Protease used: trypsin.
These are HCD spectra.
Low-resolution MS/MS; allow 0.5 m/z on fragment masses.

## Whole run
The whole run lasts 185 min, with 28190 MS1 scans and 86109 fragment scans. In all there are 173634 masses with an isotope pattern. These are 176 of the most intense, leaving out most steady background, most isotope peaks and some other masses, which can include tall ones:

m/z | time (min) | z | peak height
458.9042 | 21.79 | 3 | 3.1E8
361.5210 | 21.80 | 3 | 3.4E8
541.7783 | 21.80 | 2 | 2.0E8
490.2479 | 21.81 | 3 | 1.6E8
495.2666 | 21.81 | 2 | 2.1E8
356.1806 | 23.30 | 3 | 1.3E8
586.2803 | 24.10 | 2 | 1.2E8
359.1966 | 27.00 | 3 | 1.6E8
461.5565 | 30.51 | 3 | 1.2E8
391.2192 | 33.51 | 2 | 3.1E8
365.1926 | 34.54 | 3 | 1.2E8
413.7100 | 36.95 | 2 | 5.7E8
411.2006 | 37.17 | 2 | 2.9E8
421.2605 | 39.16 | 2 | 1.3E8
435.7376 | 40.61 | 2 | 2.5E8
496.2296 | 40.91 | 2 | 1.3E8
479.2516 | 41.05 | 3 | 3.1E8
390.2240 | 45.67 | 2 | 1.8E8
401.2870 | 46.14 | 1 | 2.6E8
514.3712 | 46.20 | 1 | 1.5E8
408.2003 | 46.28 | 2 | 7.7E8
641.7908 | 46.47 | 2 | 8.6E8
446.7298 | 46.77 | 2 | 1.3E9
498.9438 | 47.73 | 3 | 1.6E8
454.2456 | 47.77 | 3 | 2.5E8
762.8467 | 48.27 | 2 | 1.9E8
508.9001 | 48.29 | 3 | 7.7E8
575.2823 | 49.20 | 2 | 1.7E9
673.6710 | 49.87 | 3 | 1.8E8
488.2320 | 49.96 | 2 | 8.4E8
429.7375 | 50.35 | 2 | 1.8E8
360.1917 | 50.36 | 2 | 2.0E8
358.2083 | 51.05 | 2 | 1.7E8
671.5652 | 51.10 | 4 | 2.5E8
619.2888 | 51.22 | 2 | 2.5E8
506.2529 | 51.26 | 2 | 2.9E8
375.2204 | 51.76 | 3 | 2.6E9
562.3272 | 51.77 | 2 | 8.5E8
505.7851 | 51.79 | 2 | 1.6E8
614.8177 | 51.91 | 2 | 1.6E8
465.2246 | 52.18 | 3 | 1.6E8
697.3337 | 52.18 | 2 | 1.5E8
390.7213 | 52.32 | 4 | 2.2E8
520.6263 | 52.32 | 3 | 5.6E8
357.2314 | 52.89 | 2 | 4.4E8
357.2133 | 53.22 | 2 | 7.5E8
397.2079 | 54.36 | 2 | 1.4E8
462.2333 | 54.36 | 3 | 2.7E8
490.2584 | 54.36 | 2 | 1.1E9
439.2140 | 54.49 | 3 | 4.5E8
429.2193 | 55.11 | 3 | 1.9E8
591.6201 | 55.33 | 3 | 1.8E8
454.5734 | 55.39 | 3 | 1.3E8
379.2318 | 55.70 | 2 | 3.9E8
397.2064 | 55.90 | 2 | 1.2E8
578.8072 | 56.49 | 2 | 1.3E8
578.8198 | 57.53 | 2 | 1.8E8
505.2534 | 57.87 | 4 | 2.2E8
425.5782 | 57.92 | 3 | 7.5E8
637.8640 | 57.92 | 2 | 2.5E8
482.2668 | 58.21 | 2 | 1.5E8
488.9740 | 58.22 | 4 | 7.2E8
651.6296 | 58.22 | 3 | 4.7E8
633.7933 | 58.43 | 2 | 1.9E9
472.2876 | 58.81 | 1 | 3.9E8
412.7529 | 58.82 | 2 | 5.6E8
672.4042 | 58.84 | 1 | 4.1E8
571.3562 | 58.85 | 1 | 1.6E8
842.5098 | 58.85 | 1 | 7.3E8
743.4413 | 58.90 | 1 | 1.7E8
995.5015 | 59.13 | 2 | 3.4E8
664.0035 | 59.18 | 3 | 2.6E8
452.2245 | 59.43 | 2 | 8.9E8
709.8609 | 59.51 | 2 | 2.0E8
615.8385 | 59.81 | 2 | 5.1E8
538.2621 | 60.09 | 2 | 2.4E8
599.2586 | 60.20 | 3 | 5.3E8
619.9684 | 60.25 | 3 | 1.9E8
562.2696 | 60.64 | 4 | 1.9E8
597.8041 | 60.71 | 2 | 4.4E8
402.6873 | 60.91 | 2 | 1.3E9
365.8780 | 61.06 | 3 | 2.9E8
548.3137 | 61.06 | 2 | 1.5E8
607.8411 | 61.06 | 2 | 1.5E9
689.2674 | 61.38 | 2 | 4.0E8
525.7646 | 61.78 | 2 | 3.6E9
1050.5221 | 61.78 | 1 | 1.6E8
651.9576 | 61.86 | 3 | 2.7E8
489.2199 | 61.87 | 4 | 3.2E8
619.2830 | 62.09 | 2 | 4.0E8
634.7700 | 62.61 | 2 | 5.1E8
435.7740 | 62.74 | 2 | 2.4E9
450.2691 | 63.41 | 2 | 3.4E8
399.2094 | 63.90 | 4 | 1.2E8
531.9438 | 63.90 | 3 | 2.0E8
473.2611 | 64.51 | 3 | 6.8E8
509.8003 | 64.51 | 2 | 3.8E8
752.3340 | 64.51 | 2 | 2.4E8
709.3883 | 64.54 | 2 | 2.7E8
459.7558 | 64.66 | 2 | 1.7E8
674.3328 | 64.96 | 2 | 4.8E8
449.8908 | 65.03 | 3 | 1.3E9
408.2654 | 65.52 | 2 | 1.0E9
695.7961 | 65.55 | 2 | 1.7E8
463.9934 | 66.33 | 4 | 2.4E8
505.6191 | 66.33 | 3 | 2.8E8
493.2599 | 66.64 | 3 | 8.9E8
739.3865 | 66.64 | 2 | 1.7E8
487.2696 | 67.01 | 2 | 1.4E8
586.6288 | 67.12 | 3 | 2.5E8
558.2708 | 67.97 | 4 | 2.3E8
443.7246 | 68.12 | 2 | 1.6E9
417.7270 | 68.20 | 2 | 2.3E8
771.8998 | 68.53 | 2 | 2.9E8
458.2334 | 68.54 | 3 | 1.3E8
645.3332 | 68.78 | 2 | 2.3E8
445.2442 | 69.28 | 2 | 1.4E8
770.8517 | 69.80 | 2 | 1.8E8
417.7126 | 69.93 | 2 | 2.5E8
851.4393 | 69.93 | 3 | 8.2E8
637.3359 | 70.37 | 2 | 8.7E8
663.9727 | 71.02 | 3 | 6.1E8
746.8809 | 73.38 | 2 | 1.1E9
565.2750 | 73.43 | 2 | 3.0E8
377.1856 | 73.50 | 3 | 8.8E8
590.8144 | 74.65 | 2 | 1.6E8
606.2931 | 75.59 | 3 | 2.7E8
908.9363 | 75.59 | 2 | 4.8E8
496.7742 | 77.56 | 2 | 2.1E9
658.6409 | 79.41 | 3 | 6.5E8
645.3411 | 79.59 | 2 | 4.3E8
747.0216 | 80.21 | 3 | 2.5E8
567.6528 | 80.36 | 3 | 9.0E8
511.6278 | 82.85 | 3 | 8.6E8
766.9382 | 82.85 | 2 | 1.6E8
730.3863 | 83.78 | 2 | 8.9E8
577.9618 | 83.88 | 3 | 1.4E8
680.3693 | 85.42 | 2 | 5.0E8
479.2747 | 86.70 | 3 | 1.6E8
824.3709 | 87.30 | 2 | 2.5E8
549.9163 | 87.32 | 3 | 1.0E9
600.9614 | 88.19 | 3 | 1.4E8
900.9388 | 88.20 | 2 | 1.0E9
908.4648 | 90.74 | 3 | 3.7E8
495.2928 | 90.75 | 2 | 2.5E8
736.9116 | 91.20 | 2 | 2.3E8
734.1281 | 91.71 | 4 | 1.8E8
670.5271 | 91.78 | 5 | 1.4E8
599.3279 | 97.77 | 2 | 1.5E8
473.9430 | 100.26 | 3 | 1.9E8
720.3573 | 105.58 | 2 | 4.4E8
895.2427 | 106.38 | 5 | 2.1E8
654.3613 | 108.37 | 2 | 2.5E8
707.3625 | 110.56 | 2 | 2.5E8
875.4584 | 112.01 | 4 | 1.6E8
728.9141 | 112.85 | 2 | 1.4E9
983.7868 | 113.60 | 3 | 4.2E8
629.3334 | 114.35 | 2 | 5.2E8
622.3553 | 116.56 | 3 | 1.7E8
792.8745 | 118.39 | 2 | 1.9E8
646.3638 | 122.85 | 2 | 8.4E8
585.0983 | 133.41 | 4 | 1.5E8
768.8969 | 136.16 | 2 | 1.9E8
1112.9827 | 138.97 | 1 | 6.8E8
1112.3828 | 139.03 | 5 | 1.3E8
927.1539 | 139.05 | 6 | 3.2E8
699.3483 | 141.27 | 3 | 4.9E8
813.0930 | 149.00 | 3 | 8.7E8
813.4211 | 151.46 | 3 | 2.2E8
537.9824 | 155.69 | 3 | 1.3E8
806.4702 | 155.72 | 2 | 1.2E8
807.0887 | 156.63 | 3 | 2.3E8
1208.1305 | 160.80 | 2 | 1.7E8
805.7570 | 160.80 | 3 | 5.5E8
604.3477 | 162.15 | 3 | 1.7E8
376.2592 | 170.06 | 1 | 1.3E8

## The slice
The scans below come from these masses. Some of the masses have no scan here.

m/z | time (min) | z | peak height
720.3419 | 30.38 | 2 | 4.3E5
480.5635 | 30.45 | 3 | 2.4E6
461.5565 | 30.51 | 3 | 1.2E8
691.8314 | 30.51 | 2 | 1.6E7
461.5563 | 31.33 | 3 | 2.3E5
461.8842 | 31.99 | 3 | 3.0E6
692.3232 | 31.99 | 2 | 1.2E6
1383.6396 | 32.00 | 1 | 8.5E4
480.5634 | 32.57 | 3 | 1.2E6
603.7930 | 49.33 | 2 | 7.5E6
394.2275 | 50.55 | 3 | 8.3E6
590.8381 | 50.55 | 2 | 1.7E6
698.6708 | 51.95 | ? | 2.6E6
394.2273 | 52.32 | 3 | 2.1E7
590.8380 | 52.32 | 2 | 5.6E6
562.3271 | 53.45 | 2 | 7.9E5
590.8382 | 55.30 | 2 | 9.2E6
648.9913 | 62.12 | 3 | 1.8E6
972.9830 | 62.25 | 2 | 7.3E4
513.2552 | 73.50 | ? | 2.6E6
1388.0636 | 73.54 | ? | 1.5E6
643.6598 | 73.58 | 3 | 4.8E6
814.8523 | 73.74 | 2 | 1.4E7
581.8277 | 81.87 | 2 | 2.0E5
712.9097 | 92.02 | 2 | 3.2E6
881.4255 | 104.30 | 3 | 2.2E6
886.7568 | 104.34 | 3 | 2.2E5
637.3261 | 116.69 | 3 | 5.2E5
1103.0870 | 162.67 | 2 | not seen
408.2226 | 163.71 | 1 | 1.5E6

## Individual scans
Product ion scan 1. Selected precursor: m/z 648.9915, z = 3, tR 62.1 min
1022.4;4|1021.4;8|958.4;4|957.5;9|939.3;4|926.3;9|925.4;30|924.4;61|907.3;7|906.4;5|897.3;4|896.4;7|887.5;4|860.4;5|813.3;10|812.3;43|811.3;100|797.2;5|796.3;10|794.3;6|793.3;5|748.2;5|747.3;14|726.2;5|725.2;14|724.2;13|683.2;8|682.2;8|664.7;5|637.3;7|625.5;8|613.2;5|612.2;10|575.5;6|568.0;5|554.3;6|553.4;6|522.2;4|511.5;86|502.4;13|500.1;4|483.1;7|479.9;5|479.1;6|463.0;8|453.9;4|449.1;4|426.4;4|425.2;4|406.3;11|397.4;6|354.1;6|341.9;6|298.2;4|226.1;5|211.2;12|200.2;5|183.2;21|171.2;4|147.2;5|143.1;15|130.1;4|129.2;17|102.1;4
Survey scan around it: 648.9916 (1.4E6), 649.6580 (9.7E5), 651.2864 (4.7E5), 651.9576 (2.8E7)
Peaks accounted for:
y1 147.2
b2 200.2
b7^2 or y7^2 406.3
b4 425.2
y8^2 or b8^2 463.0
b9-H2O^2 or y9-H2O^2 502.4
b9^2 or y9^2 511.5
y4 522.2
b5 553.4
y5 637.3
b6 682.2
y6 724.2
y7 or b7 811.3
y8 or b8 924.4
y9 or b9 1021.4
Likeliest peptide: KAPQQEELPLSSDM(ox)VEK
How sure: 99%

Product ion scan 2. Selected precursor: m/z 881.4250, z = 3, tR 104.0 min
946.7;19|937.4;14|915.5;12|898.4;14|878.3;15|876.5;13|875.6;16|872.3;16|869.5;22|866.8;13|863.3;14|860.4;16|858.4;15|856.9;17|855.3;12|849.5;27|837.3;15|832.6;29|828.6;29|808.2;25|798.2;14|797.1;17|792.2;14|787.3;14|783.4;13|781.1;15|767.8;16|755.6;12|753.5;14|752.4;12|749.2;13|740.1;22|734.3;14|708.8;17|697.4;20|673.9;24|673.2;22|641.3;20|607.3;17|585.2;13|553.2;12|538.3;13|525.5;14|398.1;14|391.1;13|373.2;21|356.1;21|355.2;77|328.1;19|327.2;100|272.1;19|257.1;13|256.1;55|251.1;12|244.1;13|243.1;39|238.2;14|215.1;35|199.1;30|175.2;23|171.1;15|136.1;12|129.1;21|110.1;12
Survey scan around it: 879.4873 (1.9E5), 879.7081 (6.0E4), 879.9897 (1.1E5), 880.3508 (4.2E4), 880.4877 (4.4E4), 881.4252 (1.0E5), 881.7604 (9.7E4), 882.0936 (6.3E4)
Peaks accounted for:
imm(H) 110.1
imm(Y) 136.1
a2 171.1
y1 175.2
b2 199.1
b3 256.1
y2 272.1
a4 327.2
b4 355.2
y3 373.2
b6 553.2
y5 641.3
y12^2 753.5
y13^2 797.1
y7 869.5
parent-H2O^3 875.6
b10 or y16-H2O^2 937.4
y16^2 946.7
Likeliest peptide: PTGVPTPTSVLSC(cam)PSYEEVMHTPR
How sure: 99%

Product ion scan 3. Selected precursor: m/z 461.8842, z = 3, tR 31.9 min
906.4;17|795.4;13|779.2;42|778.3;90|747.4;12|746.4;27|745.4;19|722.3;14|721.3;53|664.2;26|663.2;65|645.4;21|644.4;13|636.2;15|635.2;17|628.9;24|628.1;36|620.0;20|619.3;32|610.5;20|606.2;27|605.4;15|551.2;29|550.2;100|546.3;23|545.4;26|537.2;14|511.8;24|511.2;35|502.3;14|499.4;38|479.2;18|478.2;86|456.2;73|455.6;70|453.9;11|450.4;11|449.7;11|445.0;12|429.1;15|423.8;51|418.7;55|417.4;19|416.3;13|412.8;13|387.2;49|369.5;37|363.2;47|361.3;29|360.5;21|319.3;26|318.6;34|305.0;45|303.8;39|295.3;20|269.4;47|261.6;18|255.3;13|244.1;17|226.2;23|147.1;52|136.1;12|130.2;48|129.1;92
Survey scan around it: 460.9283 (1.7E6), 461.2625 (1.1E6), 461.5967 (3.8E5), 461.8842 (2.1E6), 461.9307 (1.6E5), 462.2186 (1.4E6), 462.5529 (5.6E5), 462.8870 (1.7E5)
Peaks accounted for:
y1-H2O 129.1
imm(Y) 136.1
y1 147.1
a2 244.1
y5^2 303.8
y6^2 361.3
y3 363.2
b3 387.2
y10^3 423.8
b7^2 453.9
parent-H2O^3 456.2
y4 478.2
y4+i 479.2
y8^2 499.4
b8-H2O^2 502.3
b8^2 511.2
b4 550.2
b4+i 551.2
y5 606.2
b10-H2O^2 610.5
b10^2 619.3
y6 721.3
y6+i 722.3
b6 778.3
b6+i 779.2
b7 906.4
Likeliest peptide: DRDYLDKN(deam)SEK
How sure: 99%

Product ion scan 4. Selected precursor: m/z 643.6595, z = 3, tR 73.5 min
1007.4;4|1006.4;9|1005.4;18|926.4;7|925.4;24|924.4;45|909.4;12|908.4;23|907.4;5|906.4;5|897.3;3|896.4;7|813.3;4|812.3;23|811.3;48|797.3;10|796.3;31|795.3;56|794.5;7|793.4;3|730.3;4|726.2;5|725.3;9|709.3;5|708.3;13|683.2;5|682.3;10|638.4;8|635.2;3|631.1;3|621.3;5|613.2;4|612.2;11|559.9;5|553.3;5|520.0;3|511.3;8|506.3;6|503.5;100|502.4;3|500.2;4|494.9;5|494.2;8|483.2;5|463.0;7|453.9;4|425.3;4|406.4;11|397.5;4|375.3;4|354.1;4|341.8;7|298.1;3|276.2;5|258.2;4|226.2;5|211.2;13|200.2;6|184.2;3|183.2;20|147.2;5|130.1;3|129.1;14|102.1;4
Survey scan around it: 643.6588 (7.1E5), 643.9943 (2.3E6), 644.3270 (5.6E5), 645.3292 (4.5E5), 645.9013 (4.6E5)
Against scan 1, the neutral mass is about 16.00 Da lighter. The peaks in common include that scan's b2, b4, b5, b6 and y1. Moved by the same mass: that scan's y4 to 506.3, y5 to 621.3, y6 to 708.3.
Peaks accounted for:
y1-H2O 129.1
y1 147.2
b2 200.2
y2-H2O 258.2
y2 276.2
y3 375.3
b7^2 406.4
b4 425.3
y9^2 503.5
y4 506.3
b9^2 511.3
b5 553.3
y5 621.3
b6 682.3
b6+i 683.2
y6 708.3
y6+i 709.3
b7-H2O 793.4
y7 795.3
y7+i 796.3
b7 811.3
b7+i 812.3
b8-H2O 906.4
b8-NH3 907.4
y8 908.4
y8+i 909.4
b8 924.4
b8+i 925.4
y9 1005.4
y9+i 1006.4
Likeliest peptide: KAPQQEELPLSSDMVEK
How sure: 99%

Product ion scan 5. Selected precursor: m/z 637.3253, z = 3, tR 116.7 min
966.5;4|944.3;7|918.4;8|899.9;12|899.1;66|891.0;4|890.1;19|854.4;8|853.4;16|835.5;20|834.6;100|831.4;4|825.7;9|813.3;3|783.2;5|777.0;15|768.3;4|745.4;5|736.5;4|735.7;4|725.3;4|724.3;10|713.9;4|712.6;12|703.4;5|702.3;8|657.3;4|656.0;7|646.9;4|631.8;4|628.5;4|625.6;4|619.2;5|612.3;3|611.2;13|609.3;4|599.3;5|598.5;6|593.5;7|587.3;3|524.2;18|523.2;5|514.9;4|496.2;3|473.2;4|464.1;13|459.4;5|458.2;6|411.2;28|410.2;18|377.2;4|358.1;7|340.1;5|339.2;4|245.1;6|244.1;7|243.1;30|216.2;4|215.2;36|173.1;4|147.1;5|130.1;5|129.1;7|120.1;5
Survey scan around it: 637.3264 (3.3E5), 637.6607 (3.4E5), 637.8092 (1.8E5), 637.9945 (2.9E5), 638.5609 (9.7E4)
Peaks accounted for:
imm(F) 120.1
y1 147.1
a2 215.2
b2 243.1
b3-H2O 340.1
b3 358.1
y3 377.2
y4 464.1
y5 611.2
y5+i 612.3
y12^2 712.6
y6 724.3
y6+i 725.3
y13^2 777.0
y14^2 834.6
y7 853.4
y7+i 854.4
y15^2 899.1
b8 944.3
y8 966.5
Likeliest peptide: IEDELDKTIELFSTEK
How sure: 99%

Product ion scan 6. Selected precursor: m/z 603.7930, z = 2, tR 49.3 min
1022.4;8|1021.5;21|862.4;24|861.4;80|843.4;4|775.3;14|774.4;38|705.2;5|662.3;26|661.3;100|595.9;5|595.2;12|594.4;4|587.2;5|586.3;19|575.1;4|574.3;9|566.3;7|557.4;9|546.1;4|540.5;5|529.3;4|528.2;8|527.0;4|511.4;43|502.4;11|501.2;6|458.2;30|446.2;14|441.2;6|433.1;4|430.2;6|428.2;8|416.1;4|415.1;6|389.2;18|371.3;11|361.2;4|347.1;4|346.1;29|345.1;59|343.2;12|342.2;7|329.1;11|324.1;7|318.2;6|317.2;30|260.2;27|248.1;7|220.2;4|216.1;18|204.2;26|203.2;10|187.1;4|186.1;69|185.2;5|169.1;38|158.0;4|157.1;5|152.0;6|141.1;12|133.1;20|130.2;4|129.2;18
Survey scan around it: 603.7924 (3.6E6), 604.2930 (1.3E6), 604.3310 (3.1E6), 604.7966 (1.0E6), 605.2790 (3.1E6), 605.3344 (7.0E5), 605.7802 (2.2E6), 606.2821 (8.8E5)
Peaks accounted for:
b2-NH3 169.1
b2 186.1
y1 204.2
y2 317.2
b3-NH3 329.1
b3 346.1
b4-H2O 415.1
y3-H2O 428.2
b4 433.1
y3 446.2
y8-H2O^2 502.4
y8^2 511.4
b5-H2O 528.2
b5 546.1
y4-NH3 557.4
y4 574.3
y4+i 575.1
y5 661.3
y5+i 662.3
y6 774.4
y6+i 775.3
y7-H2O 843.4
y7 861.4
y7+i 862.4
y8 1021.5
y8+i 1022.4
Likeliest peptide: GQC(cam)SISQELK(cam)
How sure: 70%
Lower-ranked matches: GQC(cam)SISQE(cam)LK (5%)

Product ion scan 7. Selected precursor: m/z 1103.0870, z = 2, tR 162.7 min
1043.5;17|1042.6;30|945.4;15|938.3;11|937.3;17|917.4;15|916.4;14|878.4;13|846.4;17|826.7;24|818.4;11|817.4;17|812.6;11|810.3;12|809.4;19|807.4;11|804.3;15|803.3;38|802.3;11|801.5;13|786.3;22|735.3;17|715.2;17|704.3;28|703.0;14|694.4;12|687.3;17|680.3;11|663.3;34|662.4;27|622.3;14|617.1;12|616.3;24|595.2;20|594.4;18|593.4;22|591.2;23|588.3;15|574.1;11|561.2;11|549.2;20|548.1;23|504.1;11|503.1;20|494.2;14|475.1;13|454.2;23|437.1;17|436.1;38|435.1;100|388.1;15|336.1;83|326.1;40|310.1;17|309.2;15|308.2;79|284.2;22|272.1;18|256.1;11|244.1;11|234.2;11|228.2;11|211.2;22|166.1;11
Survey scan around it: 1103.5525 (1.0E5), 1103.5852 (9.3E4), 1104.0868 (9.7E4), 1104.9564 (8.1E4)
Peaks accounted for:
y2 234.2
a2 308.2
b2 336.1
b3 435.1
b3+i 436.1
y4 494.2
b4 548.1
y5 622.3
b5 663.3
y6 735.3
b7 937.3
b7+i 938.3
y8 945.4
y9 1042.6
y9+i 1043.5
Likeliest peptide: (cam)-DYVLDC(cam)NILPPLLQLFSK
How sure: 75%

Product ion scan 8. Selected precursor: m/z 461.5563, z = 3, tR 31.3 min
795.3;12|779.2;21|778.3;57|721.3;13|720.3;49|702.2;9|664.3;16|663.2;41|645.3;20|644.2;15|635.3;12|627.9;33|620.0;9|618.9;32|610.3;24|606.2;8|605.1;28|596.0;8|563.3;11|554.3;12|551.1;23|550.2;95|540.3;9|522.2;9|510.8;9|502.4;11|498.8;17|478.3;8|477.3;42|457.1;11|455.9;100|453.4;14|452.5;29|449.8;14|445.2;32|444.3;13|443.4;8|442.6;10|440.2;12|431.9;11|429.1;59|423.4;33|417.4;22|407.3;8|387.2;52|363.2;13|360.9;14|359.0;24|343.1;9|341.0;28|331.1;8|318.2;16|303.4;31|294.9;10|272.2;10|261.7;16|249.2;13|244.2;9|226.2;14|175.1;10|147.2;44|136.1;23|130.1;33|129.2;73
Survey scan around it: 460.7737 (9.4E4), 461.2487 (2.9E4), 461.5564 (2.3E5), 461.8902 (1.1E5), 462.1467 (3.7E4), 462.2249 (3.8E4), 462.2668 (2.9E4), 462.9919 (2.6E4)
Relative to scan 3, this peptide measures about 0.98 Da lighter. Recurring here: scan 3's b6, b8^2, b10^2, y1, y3, y5^2, y6^2 and y10^3.
Peaks accounted for:
imm(Y) 136.1
y1 147.2
y5^2 303.4
y6^2 360.9
y3 363.2
b3 387.2
y10^3 423.4
parent-H2O^3 455.9
y4 477.3
y4+i 478.3
y8^2 498.8
b8^2 510.8
a4 522.2
b4 550.2
b4+i 551.1
b9^2 554.3
b10^2 618.9
b5 663.2
b5+i 664.3
y6 720.3
y6+i 721.3
b6 778.3
b6+i 779.2
Likeliest peptide: DRDYLDKNSEK
How sure: 99%

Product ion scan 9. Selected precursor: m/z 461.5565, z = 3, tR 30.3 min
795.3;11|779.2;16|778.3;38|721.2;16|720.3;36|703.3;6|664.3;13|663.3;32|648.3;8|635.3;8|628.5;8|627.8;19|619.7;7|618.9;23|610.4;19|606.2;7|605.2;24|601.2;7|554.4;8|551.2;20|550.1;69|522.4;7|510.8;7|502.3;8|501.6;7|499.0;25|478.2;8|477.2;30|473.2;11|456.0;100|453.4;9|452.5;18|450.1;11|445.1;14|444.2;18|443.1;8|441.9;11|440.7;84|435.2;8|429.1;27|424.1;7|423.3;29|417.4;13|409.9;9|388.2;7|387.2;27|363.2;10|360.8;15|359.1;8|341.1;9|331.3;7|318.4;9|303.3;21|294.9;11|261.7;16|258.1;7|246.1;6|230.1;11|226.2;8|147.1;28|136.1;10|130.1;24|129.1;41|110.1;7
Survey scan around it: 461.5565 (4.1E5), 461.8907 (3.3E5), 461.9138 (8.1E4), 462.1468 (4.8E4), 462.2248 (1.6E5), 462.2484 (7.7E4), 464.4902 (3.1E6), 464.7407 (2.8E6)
Same precursor as scan 8. Recurring here: that scan's b10^2, y1, y3, y4, y5^2, y6, y6^2 and y8^2.
Peaks accounted for:
y1-H2O 129.1
imm(Y) 136.1
y1 147.1
y2-H2O 258.1
y5^2 303.3
a3 359.1
y6^2 360.8
y3 363.2
b3 387.2
b3+i 388.2
y7^2 417.4
y4 477.2
y4+i 478.2
y8^2 499.0
b8^2 510.8
b4 550.1
b4+i 551.2
b9^2 554.4
y5 605.2
y5+i 606.2
b10^2 618.9
b5 663.3
b5+i 664.3
y6-NH3 703.3
y6 720.3
y6+i 721.2
b6 778.3
b6+i 779.2
Likeliest peptide: DRDYLDKNSEK
How sure: 99%

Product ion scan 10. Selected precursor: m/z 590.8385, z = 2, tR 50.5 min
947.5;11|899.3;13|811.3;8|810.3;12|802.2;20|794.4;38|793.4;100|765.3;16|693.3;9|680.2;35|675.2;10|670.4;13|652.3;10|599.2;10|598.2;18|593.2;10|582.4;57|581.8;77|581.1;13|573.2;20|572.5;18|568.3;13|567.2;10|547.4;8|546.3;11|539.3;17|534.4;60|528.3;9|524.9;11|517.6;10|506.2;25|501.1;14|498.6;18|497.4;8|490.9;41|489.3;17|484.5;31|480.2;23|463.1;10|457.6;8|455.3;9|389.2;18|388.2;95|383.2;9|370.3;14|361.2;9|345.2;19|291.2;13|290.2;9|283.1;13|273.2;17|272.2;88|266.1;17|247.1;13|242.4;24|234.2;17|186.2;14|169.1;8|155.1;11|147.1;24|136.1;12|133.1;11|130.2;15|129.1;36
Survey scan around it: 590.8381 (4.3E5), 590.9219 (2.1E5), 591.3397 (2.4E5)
Peaks accounted for:
y1-H2O 129.1
y1 147.1
y2 234.2
b3 272.2
y3 291.2
y4 388.2
y4+i 389.2
y8^2 455.3
y9^2 490.9
y10^2 534.4
a5 539.3
b5 567.2
parent-H2O^2 581.8
b6 680.2
b7 793.4
b7+i 794.4
b9 947.5
Likeliest peptide: LSAH(cam)TILPGSK
How sure: 75%

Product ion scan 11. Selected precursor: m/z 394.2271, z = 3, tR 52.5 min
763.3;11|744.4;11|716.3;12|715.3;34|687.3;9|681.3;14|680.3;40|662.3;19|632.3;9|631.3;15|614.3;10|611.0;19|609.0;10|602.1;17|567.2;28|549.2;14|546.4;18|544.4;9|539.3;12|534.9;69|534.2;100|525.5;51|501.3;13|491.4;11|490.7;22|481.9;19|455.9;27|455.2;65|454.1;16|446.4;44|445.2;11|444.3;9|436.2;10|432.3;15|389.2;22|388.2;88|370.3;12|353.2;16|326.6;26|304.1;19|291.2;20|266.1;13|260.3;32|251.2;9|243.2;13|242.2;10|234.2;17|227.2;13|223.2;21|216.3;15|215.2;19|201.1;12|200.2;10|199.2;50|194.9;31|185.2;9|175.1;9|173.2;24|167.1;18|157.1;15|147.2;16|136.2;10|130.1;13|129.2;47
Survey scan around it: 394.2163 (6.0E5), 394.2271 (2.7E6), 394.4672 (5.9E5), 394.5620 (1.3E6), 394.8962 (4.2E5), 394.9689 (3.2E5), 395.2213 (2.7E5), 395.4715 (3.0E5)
Peaks accounted for:
y1 147.2
b2 201.1
y5^2 251.2
y3 291.2
y8^2 455.2
y9^2 490.7
y5 501.3
y10^2 534.2
b5-H2O 549.2
b5 567.2
y6 614.3
b6-H2O 662.3
b6 680.3
b6+i 681.3
y7 715.3
y7+i 716.3
Likeliest peptide: LSAH(cam)TILPGSK
How sure: 90%

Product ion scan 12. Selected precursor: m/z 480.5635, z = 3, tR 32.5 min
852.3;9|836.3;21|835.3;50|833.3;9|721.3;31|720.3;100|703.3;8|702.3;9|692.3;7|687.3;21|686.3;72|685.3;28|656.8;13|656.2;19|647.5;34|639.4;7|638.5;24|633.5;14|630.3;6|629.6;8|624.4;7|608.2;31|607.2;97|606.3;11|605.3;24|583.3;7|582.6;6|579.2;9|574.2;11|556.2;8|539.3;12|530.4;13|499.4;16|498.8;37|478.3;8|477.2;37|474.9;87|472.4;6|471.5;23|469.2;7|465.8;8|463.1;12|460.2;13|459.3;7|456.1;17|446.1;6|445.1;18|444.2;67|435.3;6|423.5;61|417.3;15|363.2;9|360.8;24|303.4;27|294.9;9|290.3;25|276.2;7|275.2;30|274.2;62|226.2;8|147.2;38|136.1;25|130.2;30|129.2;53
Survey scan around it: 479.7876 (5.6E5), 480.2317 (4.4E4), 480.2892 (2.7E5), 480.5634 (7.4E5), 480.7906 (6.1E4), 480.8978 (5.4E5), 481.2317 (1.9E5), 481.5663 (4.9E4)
Against scan 9, the neutral mass is about 57.02 Da heavier. The peaks in common include scan 9's y1, y3, y4, y5, y5^2, y7^2 and y8^2. Shifted by that mass, divided by the ion's charge: scan 9's b3 to 444.2, b4 to 607.2, b6 to 835.3, b8^2 to 539.3, b9^2 to 582.6.
Peaks accounted for:
y1-H2O 129.2
imm(Y) 136.1
y1 147.2
y5^2 303.4
y6^2 or b5^2 360.8
y3 363.2
y7^2 417.3
y10^3 423.5
b3 444.2
b3+i 445.1
y4-H2O 459.3
y4-NH3 460.2
parent-H2O^3 474.9
y4 477.2
y4+i 478.3
y8^2 498.8
b8-H2O^2 530.4
b8^2 539.3
y9^2 556.2
a4 579.2
b9^2 582.6
y5 605.3
y5+i 606.3
b4 607.2
b4+i 608.2
b10^2 647.5
b5-H2O or y6-H2O 702.3
y6 or b5 720.3
y7 833.3
b6 835.3
b6+i 836.3
Likeliest peptide: (cam)-DRDYLDKNSEK
How sure: 50%
Lower-ranked matches: D(cam)RDYLDKNSEK (15%); DRD(cam)YLDKNSEK (5%)

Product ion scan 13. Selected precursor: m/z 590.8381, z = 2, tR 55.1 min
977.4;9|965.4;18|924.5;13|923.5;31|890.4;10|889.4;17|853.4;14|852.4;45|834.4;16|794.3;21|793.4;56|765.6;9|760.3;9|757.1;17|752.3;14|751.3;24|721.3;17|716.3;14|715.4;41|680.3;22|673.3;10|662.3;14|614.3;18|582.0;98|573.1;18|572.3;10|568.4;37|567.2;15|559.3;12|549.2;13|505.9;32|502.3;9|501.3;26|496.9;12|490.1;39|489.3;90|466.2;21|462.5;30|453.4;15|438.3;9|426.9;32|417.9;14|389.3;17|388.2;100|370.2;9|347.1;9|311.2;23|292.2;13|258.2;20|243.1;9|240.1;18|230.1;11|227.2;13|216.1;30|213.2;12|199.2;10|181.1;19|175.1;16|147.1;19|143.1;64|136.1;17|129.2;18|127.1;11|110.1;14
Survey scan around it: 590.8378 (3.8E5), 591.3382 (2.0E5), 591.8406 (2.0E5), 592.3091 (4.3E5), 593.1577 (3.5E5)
Same neutral mass as scan 11, in a different charge state, but 3 min later. A modification may sit on another residue here, which would move the fragments between the two sites. The peaks in common include scan 11's b5, b6, y1, y5, y6 and y7.
Peaks accounted for:
imm(H) 110.1
a1 143.1
y1 147.1
y2-H2O 216.1
a2 230.1
b2-H2O 240.1
b2 258.2
b3-H2O 311.2
y4-H2O 370.2
y4 388.2
y4+i 389.3
y8^2 426.9
a4 438.3
y9^2 462.5
b4 466.2
y5 501.3
y5+i 502.3
y10^2 505.9
b5-H2O 549.2
b5 567.2
parent-H2O^2 582.0
y6 614.3
b6-H2O 662.3
b6 680.3
y7 715.4
y7+i 716.3
b7 793.4
b7+i 794.3
y8-H2O 834.4
y8 852.4
y8+i 853.4
y9 923.5
y9+i 924.5
Likeliest peptide: (cam)-LSAHTILPGSK
How sure: 80%

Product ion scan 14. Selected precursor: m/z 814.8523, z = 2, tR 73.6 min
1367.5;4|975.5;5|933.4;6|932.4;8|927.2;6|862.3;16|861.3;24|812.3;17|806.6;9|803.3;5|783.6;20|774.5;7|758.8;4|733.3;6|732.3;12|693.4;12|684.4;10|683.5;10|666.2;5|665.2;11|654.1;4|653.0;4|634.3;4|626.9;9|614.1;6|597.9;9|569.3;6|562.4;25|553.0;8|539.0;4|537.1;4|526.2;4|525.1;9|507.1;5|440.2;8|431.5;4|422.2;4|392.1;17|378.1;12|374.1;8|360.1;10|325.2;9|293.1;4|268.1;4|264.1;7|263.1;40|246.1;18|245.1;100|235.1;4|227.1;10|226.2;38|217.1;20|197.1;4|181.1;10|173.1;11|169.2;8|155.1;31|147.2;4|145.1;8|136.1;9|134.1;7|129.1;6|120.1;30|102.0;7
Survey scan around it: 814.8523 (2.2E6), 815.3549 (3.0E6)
Peaks accounted for:
imm(F) 120.1
y1 134.1
imm(Y) 136.1
a2 145.1
b2-H2O 155.1
b2 173.1
b3-H2O 226.2
y2-H2O 245.1
y2 263.1
y3-H2O 360.1
y3 378.1
b5-H2O 422.2
b5 440.2
y4-H2O 507.1
y4 525.1
y4+i 526.2
b10^2 553.0
y5 654.1
b7-H2O 665.2
b7-H2O+i 666.2
b7 683.5
y11^2 693.4
b8 812.3
b9 975.5
y11-H2O 1367.5
Likeliest peptide: ATAPVKDEYEFDED
How sure: 99%

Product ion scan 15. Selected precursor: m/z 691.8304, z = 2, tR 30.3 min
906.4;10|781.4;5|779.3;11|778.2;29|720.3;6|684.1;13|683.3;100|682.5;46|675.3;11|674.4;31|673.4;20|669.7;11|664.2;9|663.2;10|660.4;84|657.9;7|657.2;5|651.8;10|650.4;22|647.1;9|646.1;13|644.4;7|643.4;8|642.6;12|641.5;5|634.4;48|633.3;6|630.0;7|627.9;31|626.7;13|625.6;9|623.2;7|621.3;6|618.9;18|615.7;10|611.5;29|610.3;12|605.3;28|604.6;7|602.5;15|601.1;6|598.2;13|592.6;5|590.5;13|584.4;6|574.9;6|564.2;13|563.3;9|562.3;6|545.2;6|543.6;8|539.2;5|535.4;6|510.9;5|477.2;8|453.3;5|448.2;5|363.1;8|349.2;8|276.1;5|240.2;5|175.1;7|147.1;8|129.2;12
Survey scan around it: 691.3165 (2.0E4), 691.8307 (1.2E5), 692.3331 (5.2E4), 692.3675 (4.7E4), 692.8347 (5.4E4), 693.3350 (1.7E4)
Same neutral mass as scan 8, in a different charge state. The peaks in common include scan 8's b5, b6, b10^2, y1, y3, y4 and y6.
Peaks accounted for:
y1-H2O 129.2
y1 147.1
y2 276.1
y3 363.1
y4 477.2
y5 605.3
b10^2 618.9
y10^2 634.4
b5 663.2
parent-H2O^2 683.3
y6 720.3
b6 778.2
b6+i 779.3
b7 906.4
Likeliest peptide: DRDYLDKNSEK
How sure: 98%

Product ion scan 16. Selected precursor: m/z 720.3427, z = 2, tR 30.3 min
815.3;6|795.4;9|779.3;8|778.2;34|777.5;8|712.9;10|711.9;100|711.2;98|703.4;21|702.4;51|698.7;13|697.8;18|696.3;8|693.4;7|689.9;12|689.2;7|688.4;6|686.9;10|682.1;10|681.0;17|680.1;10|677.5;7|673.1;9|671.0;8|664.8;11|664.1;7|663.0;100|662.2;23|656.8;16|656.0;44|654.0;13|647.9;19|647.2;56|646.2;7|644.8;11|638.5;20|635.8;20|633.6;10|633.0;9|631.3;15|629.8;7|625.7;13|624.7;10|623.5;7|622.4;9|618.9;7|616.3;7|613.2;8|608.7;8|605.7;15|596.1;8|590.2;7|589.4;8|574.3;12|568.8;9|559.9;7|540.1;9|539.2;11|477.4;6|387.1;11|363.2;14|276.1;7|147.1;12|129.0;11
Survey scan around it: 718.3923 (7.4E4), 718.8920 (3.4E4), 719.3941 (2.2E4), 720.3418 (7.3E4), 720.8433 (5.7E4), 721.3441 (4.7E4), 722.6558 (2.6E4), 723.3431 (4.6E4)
Compared with scan 9, the neutral mass is about 57.02 Da heavier. Shared peaks include scan 9's b3, b6, y1 and y3. Moved by the same mass, divided by the ion's charge: that scan's b10^2 to 647.2, y5 to 662.2, y6 to 777.5.
Peaks accounted for:
y1-H2O 129.0
y1 147.1
y2 276.1
y3 363.2
b3 387.1
b5-NH3 646.2
b10^2 647.2
y5 662.2
y10^2 or b5 663.0
parent-H2O^2 711.2
y6 777.5
b6 778.2
b6+i 779.3
Likeliest peptide: DRDYLDK(cam)NSEK
How sure: 90%

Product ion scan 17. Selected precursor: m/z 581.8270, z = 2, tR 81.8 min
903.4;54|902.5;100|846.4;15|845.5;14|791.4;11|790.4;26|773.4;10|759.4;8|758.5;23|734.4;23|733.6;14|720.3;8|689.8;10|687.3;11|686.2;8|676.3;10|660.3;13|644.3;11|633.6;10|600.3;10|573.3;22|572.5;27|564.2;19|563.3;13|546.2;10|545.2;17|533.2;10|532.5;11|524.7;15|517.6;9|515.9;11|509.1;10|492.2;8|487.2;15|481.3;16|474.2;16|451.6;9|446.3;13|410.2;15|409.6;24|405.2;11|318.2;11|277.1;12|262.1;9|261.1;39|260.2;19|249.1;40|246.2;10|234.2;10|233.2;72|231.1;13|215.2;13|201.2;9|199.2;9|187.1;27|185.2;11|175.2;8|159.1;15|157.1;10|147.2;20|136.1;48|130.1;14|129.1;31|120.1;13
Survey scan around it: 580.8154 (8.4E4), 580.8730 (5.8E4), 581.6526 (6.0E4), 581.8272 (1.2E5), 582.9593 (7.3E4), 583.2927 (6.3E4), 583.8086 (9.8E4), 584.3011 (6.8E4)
Peaks accounted for:
y1-H2O 129.1
imm(Y) 136.1
y1 147.2
a2 233.2
y2 260.2
b2 261.1
b3 318.2
b4 405.2
b5-H2O 474.2
y4 487.2
b5 492.2
b6-H2O 545.2
b6 563.3
y5 600.3
b7 676.3
y7 758.5
y7+i 759.4
b8 790.4
b8+i 791.4
y8 845.5
y9 902.5
Likeliest peptide: PYGSSAINILK
How sure: 99%

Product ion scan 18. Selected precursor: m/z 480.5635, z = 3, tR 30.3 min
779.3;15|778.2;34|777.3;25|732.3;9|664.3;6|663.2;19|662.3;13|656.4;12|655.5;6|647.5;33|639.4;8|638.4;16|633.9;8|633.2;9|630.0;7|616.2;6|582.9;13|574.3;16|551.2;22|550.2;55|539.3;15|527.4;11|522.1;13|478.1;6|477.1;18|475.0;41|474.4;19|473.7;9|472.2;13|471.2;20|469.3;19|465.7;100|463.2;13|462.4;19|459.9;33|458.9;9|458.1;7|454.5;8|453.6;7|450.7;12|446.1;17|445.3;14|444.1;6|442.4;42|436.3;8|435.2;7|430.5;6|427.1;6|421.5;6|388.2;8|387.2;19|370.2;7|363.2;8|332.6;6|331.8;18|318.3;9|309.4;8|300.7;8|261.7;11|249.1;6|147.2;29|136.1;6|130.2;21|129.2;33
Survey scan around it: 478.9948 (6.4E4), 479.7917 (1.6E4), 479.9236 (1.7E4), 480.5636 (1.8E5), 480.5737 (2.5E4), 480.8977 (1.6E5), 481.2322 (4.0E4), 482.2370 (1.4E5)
The same neutral mass as scan 16, in a different charge state and at about the same time. Shared peaks include scan 16's b3, b6, b10^2, y3, y5 and y6.
Peaks accounted for:
imm(Y) 136.1
y5^2 331.8
y3 363.2
b3 387.2
y10^3 442.4
y4 477.1
y4+i 478.1
y8^2 527.4
b8^2 539.3
b4 550.2
b4+i 551.2
b9^2 582.9
b10-H2O^2 638.4
b10^2 647.5
y5 662.3
b5 663.2
b5+i 664.3
y6 777.3
b6 778.2
b6+i 779.3
Likeliest peptide: DRDYLDK(cam)NSEK
How sure: 75%

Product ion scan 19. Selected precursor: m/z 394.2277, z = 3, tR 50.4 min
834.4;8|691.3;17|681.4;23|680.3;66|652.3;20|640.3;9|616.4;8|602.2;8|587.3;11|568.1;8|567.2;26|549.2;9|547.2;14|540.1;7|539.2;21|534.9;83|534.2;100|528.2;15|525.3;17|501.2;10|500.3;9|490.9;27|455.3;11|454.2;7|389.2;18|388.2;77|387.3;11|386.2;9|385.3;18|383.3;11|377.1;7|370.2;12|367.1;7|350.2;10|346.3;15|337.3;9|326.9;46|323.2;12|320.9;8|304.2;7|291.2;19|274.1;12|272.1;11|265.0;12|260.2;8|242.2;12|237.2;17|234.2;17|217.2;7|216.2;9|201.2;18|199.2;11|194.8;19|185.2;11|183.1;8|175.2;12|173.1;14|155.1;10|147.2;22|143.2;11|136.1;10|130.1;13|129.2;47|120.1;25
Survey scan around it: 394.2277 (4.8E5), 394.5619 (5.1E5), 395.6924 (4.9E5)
Same precursor as scan 11, but 2 min earlier. Shared peaks include scan 11's b2, b6, y1, y3, y8^2, y9^2 and y10^2.
Peaks accounted for:
y1-H2O 129.2
y1 147.2
a2 173.1
b2-H2O 183.1
y4^2 194.8
b2 201.2
y2-H2O 216.2
y2 234.2
b3 272.1
y3-NH3 274.1
y3 291.2
y8^3 304.2
y4-H2O 370.2
y4 388.2
y4+i 389.2
y8^2 455.3
y9^2 490.9
y10^2 534.2
b6 680.3
b6+i 681.4
Likeliest peptide: LSAH(cam)TILPGSK
How sure: 70%

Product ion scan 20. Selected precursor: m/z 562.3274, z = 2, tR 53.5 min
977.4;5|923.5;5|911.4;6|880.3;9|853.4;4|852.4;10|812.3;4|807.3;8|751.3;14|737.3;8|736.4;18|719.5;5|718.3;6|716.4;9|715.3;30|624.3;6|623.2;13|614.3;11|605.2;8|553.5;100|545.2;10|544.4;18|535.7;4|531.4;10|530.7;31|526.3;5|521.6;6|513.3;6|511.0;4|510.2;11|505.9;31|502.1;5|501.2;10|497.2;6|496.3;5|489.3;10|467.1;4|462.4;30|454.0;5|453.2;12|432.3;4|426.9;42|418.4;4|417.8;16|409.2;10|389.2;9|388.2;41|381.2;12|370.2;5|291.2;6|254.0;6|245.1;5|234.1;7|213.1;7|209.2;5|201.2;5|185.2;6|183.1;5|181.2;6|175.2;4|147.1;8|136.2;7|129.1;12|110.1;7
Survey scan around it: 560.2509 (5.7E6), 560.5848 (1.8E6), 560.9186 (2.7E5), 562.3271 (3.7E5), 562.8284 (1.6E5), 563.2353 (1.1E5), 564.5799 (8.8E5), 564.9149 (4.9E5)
Compared with scan 11, this peptide measures about 57.02 Da lighter. Shared peaks include that scan's b2, y1, y3, y5, y6 and y7. Shifted by that mass, divided by the ion's charge: scan 11's b5 to 510.2, b6 to 623.2, y8^2 to 426.9, y9^2 to 462.4, y10^2 to 505.9.
Peaks accounted for:
imm(H) 110.1
y1 147.1
b2-H2O 183.1
b2 201.2
y2 234.1
b3-H2O 254.0
y3 291.2
y4-H2O 370.2
a4 381.2
y4 388.2
y4+i 389.2
b4 409.2
y8^2 426.9
y9-H2O^2 453.2
y9^2 462.4
b10^2 489.3
y5 501.2
y10^2 505.9
b5 510.2
parent-H2O^2 553.5
b6-H2O 605.2
y6 614.3
b6 623.2
b6+i 624.3
y7 715.3
y7+i 716.4
b7-H2O 718.3
b7 736.4
b7+i 737.3
y8 852.4
y8+i 853.4
y9 923.5
b10 977.4
Likeliest peptide: LSAHTILPGSK
How sure: 99%

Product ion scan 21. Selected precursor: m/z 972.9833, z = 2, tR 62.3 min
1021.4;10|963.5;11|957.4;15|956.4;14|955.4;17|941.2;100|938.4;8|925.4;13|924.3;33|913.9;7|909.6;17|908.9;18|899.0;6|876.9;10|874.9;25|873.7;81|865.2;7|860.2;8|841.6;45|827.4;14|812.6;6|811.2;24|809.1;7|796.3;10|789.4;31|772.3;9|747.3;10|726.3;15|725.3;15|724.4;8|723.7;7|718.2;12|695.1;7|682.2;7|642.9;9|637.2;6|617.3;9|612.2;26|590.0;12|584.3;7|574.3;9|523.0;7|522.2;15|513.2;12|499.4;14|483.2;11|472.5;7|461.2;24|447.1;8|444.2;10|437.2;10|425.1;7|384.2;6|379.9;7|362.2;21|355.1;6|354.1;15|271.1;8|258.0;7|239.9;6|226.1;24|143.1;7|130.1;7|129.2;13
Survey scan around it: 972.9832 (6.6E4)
The same neutral mass as scan 1, in a different charge state and at about the same time. Shared peaks include that scan's b4, b6, y4, y5 and y6.
Peaks accounted for:
y2-H2O 258.0
b4 425.1
y4 522.2
y5 637.2
b6 682.2
y6 724.4
y7 or b7 811.2
y15^2 873.7
y16^2 908.9
y8 924.3
y8+i 925.4
y9 1021.4
Likeliest peptide: KAPQQEELPLSSDM(ox)VEK
How sure: 99%

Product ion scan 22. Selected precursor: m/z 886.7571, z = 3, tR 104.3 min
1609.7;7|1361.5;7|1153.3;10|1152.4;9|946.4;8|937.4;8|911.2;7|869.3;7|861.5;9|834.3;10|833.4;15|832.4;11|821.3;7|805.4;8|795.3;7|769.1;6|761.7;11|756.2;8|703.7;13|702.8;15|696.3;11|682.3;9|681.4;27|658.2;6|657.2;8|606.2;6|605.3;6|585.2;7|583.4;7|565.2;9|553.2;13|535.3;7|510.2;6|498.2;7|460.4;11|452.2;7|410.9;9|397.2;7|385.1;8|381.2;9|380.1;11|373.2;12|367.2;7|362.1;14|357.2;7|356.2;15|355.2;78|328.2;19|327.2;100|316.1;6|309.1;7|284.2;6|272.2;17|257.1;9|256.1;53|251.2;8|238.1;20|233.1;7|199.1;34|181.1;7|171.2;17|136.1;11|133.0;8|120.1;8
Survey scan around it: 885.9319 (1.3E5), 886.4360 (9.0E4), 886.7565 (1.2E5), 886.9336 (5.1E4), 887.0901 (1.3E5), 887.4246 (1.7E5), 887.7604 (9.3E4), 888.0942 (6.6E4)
Relative to scan 2, this peptide measures about 16.00 Da heavier. Shared peaks include that scan's b2, b3, b4, b6, y2 and y3. Moved by the same mass, divided by the ion's charge: that scan's y5 to 657.2, y12^2 to 761.7.
Peaks accounted for:
imm(Y) 136.1
a2 171.2
b2-H2O 181.1
b2 199.1
b3-H2O 238.1
b3 256.1
y2 272.2
a4 327.2
b4 355.2
y3 373.2
b5 452.2
y4 510.2
b6-H2O 535.3
b6 553.2
y5 657.2
y11^2 681.4
y18^3 702.8
y6 756.2
y12^2 761.7
y14^2 861.5
y15^2 911.2
b10 937.4
y20^2 1152.4
y11 1361.5
Likeliest peptide: PTGVPTPTSVLSC(cam)PSYEEVM(ox)HTPR
How sure: 99%

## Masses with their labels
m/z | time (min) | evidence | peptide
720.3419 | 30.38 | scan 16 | DRDYLDK(cam)NSEK
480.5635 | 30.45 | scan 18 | DRDYLDK(cam)NSEK (uncertain)
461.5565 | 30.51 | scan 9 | DRDYLDKNSEK
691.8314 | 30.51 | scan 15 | DRDYLDKNSEK
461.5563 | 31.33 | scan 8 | DRDYLDKNSEK
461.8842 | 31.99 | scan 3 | DRDYLDKN(deam)SEK
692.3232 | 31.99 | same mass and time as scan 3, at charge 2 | DRDYLDKN(deam)SEK
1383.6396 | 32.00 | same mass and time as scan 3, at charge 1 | DRDYLDKN(deam)SEK
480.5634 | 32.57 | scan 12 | (cam)-DRDYLDKNSEK (uncertain)
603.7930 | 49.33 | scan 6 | GQC(cam)SISQELK(cam) (uncertain)
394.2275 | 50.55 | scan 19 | LSAH(cam)TILPGSK (uncertain)
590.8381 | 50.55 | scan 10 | LSAH(cam)TILPGSK (uncertain)
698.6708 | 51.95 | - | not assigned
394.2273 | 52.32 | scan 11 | LSAH(cam)TILPGSK
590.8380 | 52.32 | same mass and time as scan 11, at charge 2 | LSAH(cam)TILPGSK
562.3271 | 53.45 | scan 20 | LSAHTILPGSK
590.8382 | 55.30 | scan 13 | (cam)-LSAHTILPGSK (uncertain)
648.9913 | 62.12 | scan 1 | KAPQQEELPLSSDM(ox)VEK
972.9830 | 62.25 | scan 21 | KAPQQEELPLSSDM(ox)VEK
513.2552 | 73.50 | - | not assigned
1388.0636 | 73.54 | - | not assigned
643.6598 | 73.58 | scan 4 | KAPQQEELPLSSDMVEK
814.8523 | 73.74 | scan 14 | ATAPVKDEYEFDED
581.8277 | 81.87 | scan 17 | PYGSSAINILK
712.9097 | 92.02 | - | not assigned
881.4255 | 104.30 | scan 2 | PTGVPTPTSVLSC(cam)PSYEEVMHTPR
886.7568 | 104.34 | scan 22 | PTGVPTPTSVLSC(cam)PSYEEVM(ox)HTPR
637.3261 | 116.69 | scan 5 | IEDELDKTIELFSTEK
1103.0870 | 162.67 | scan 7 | (cam)-DYVLDC(cam)NILPPLLQLFSK (uncertain)
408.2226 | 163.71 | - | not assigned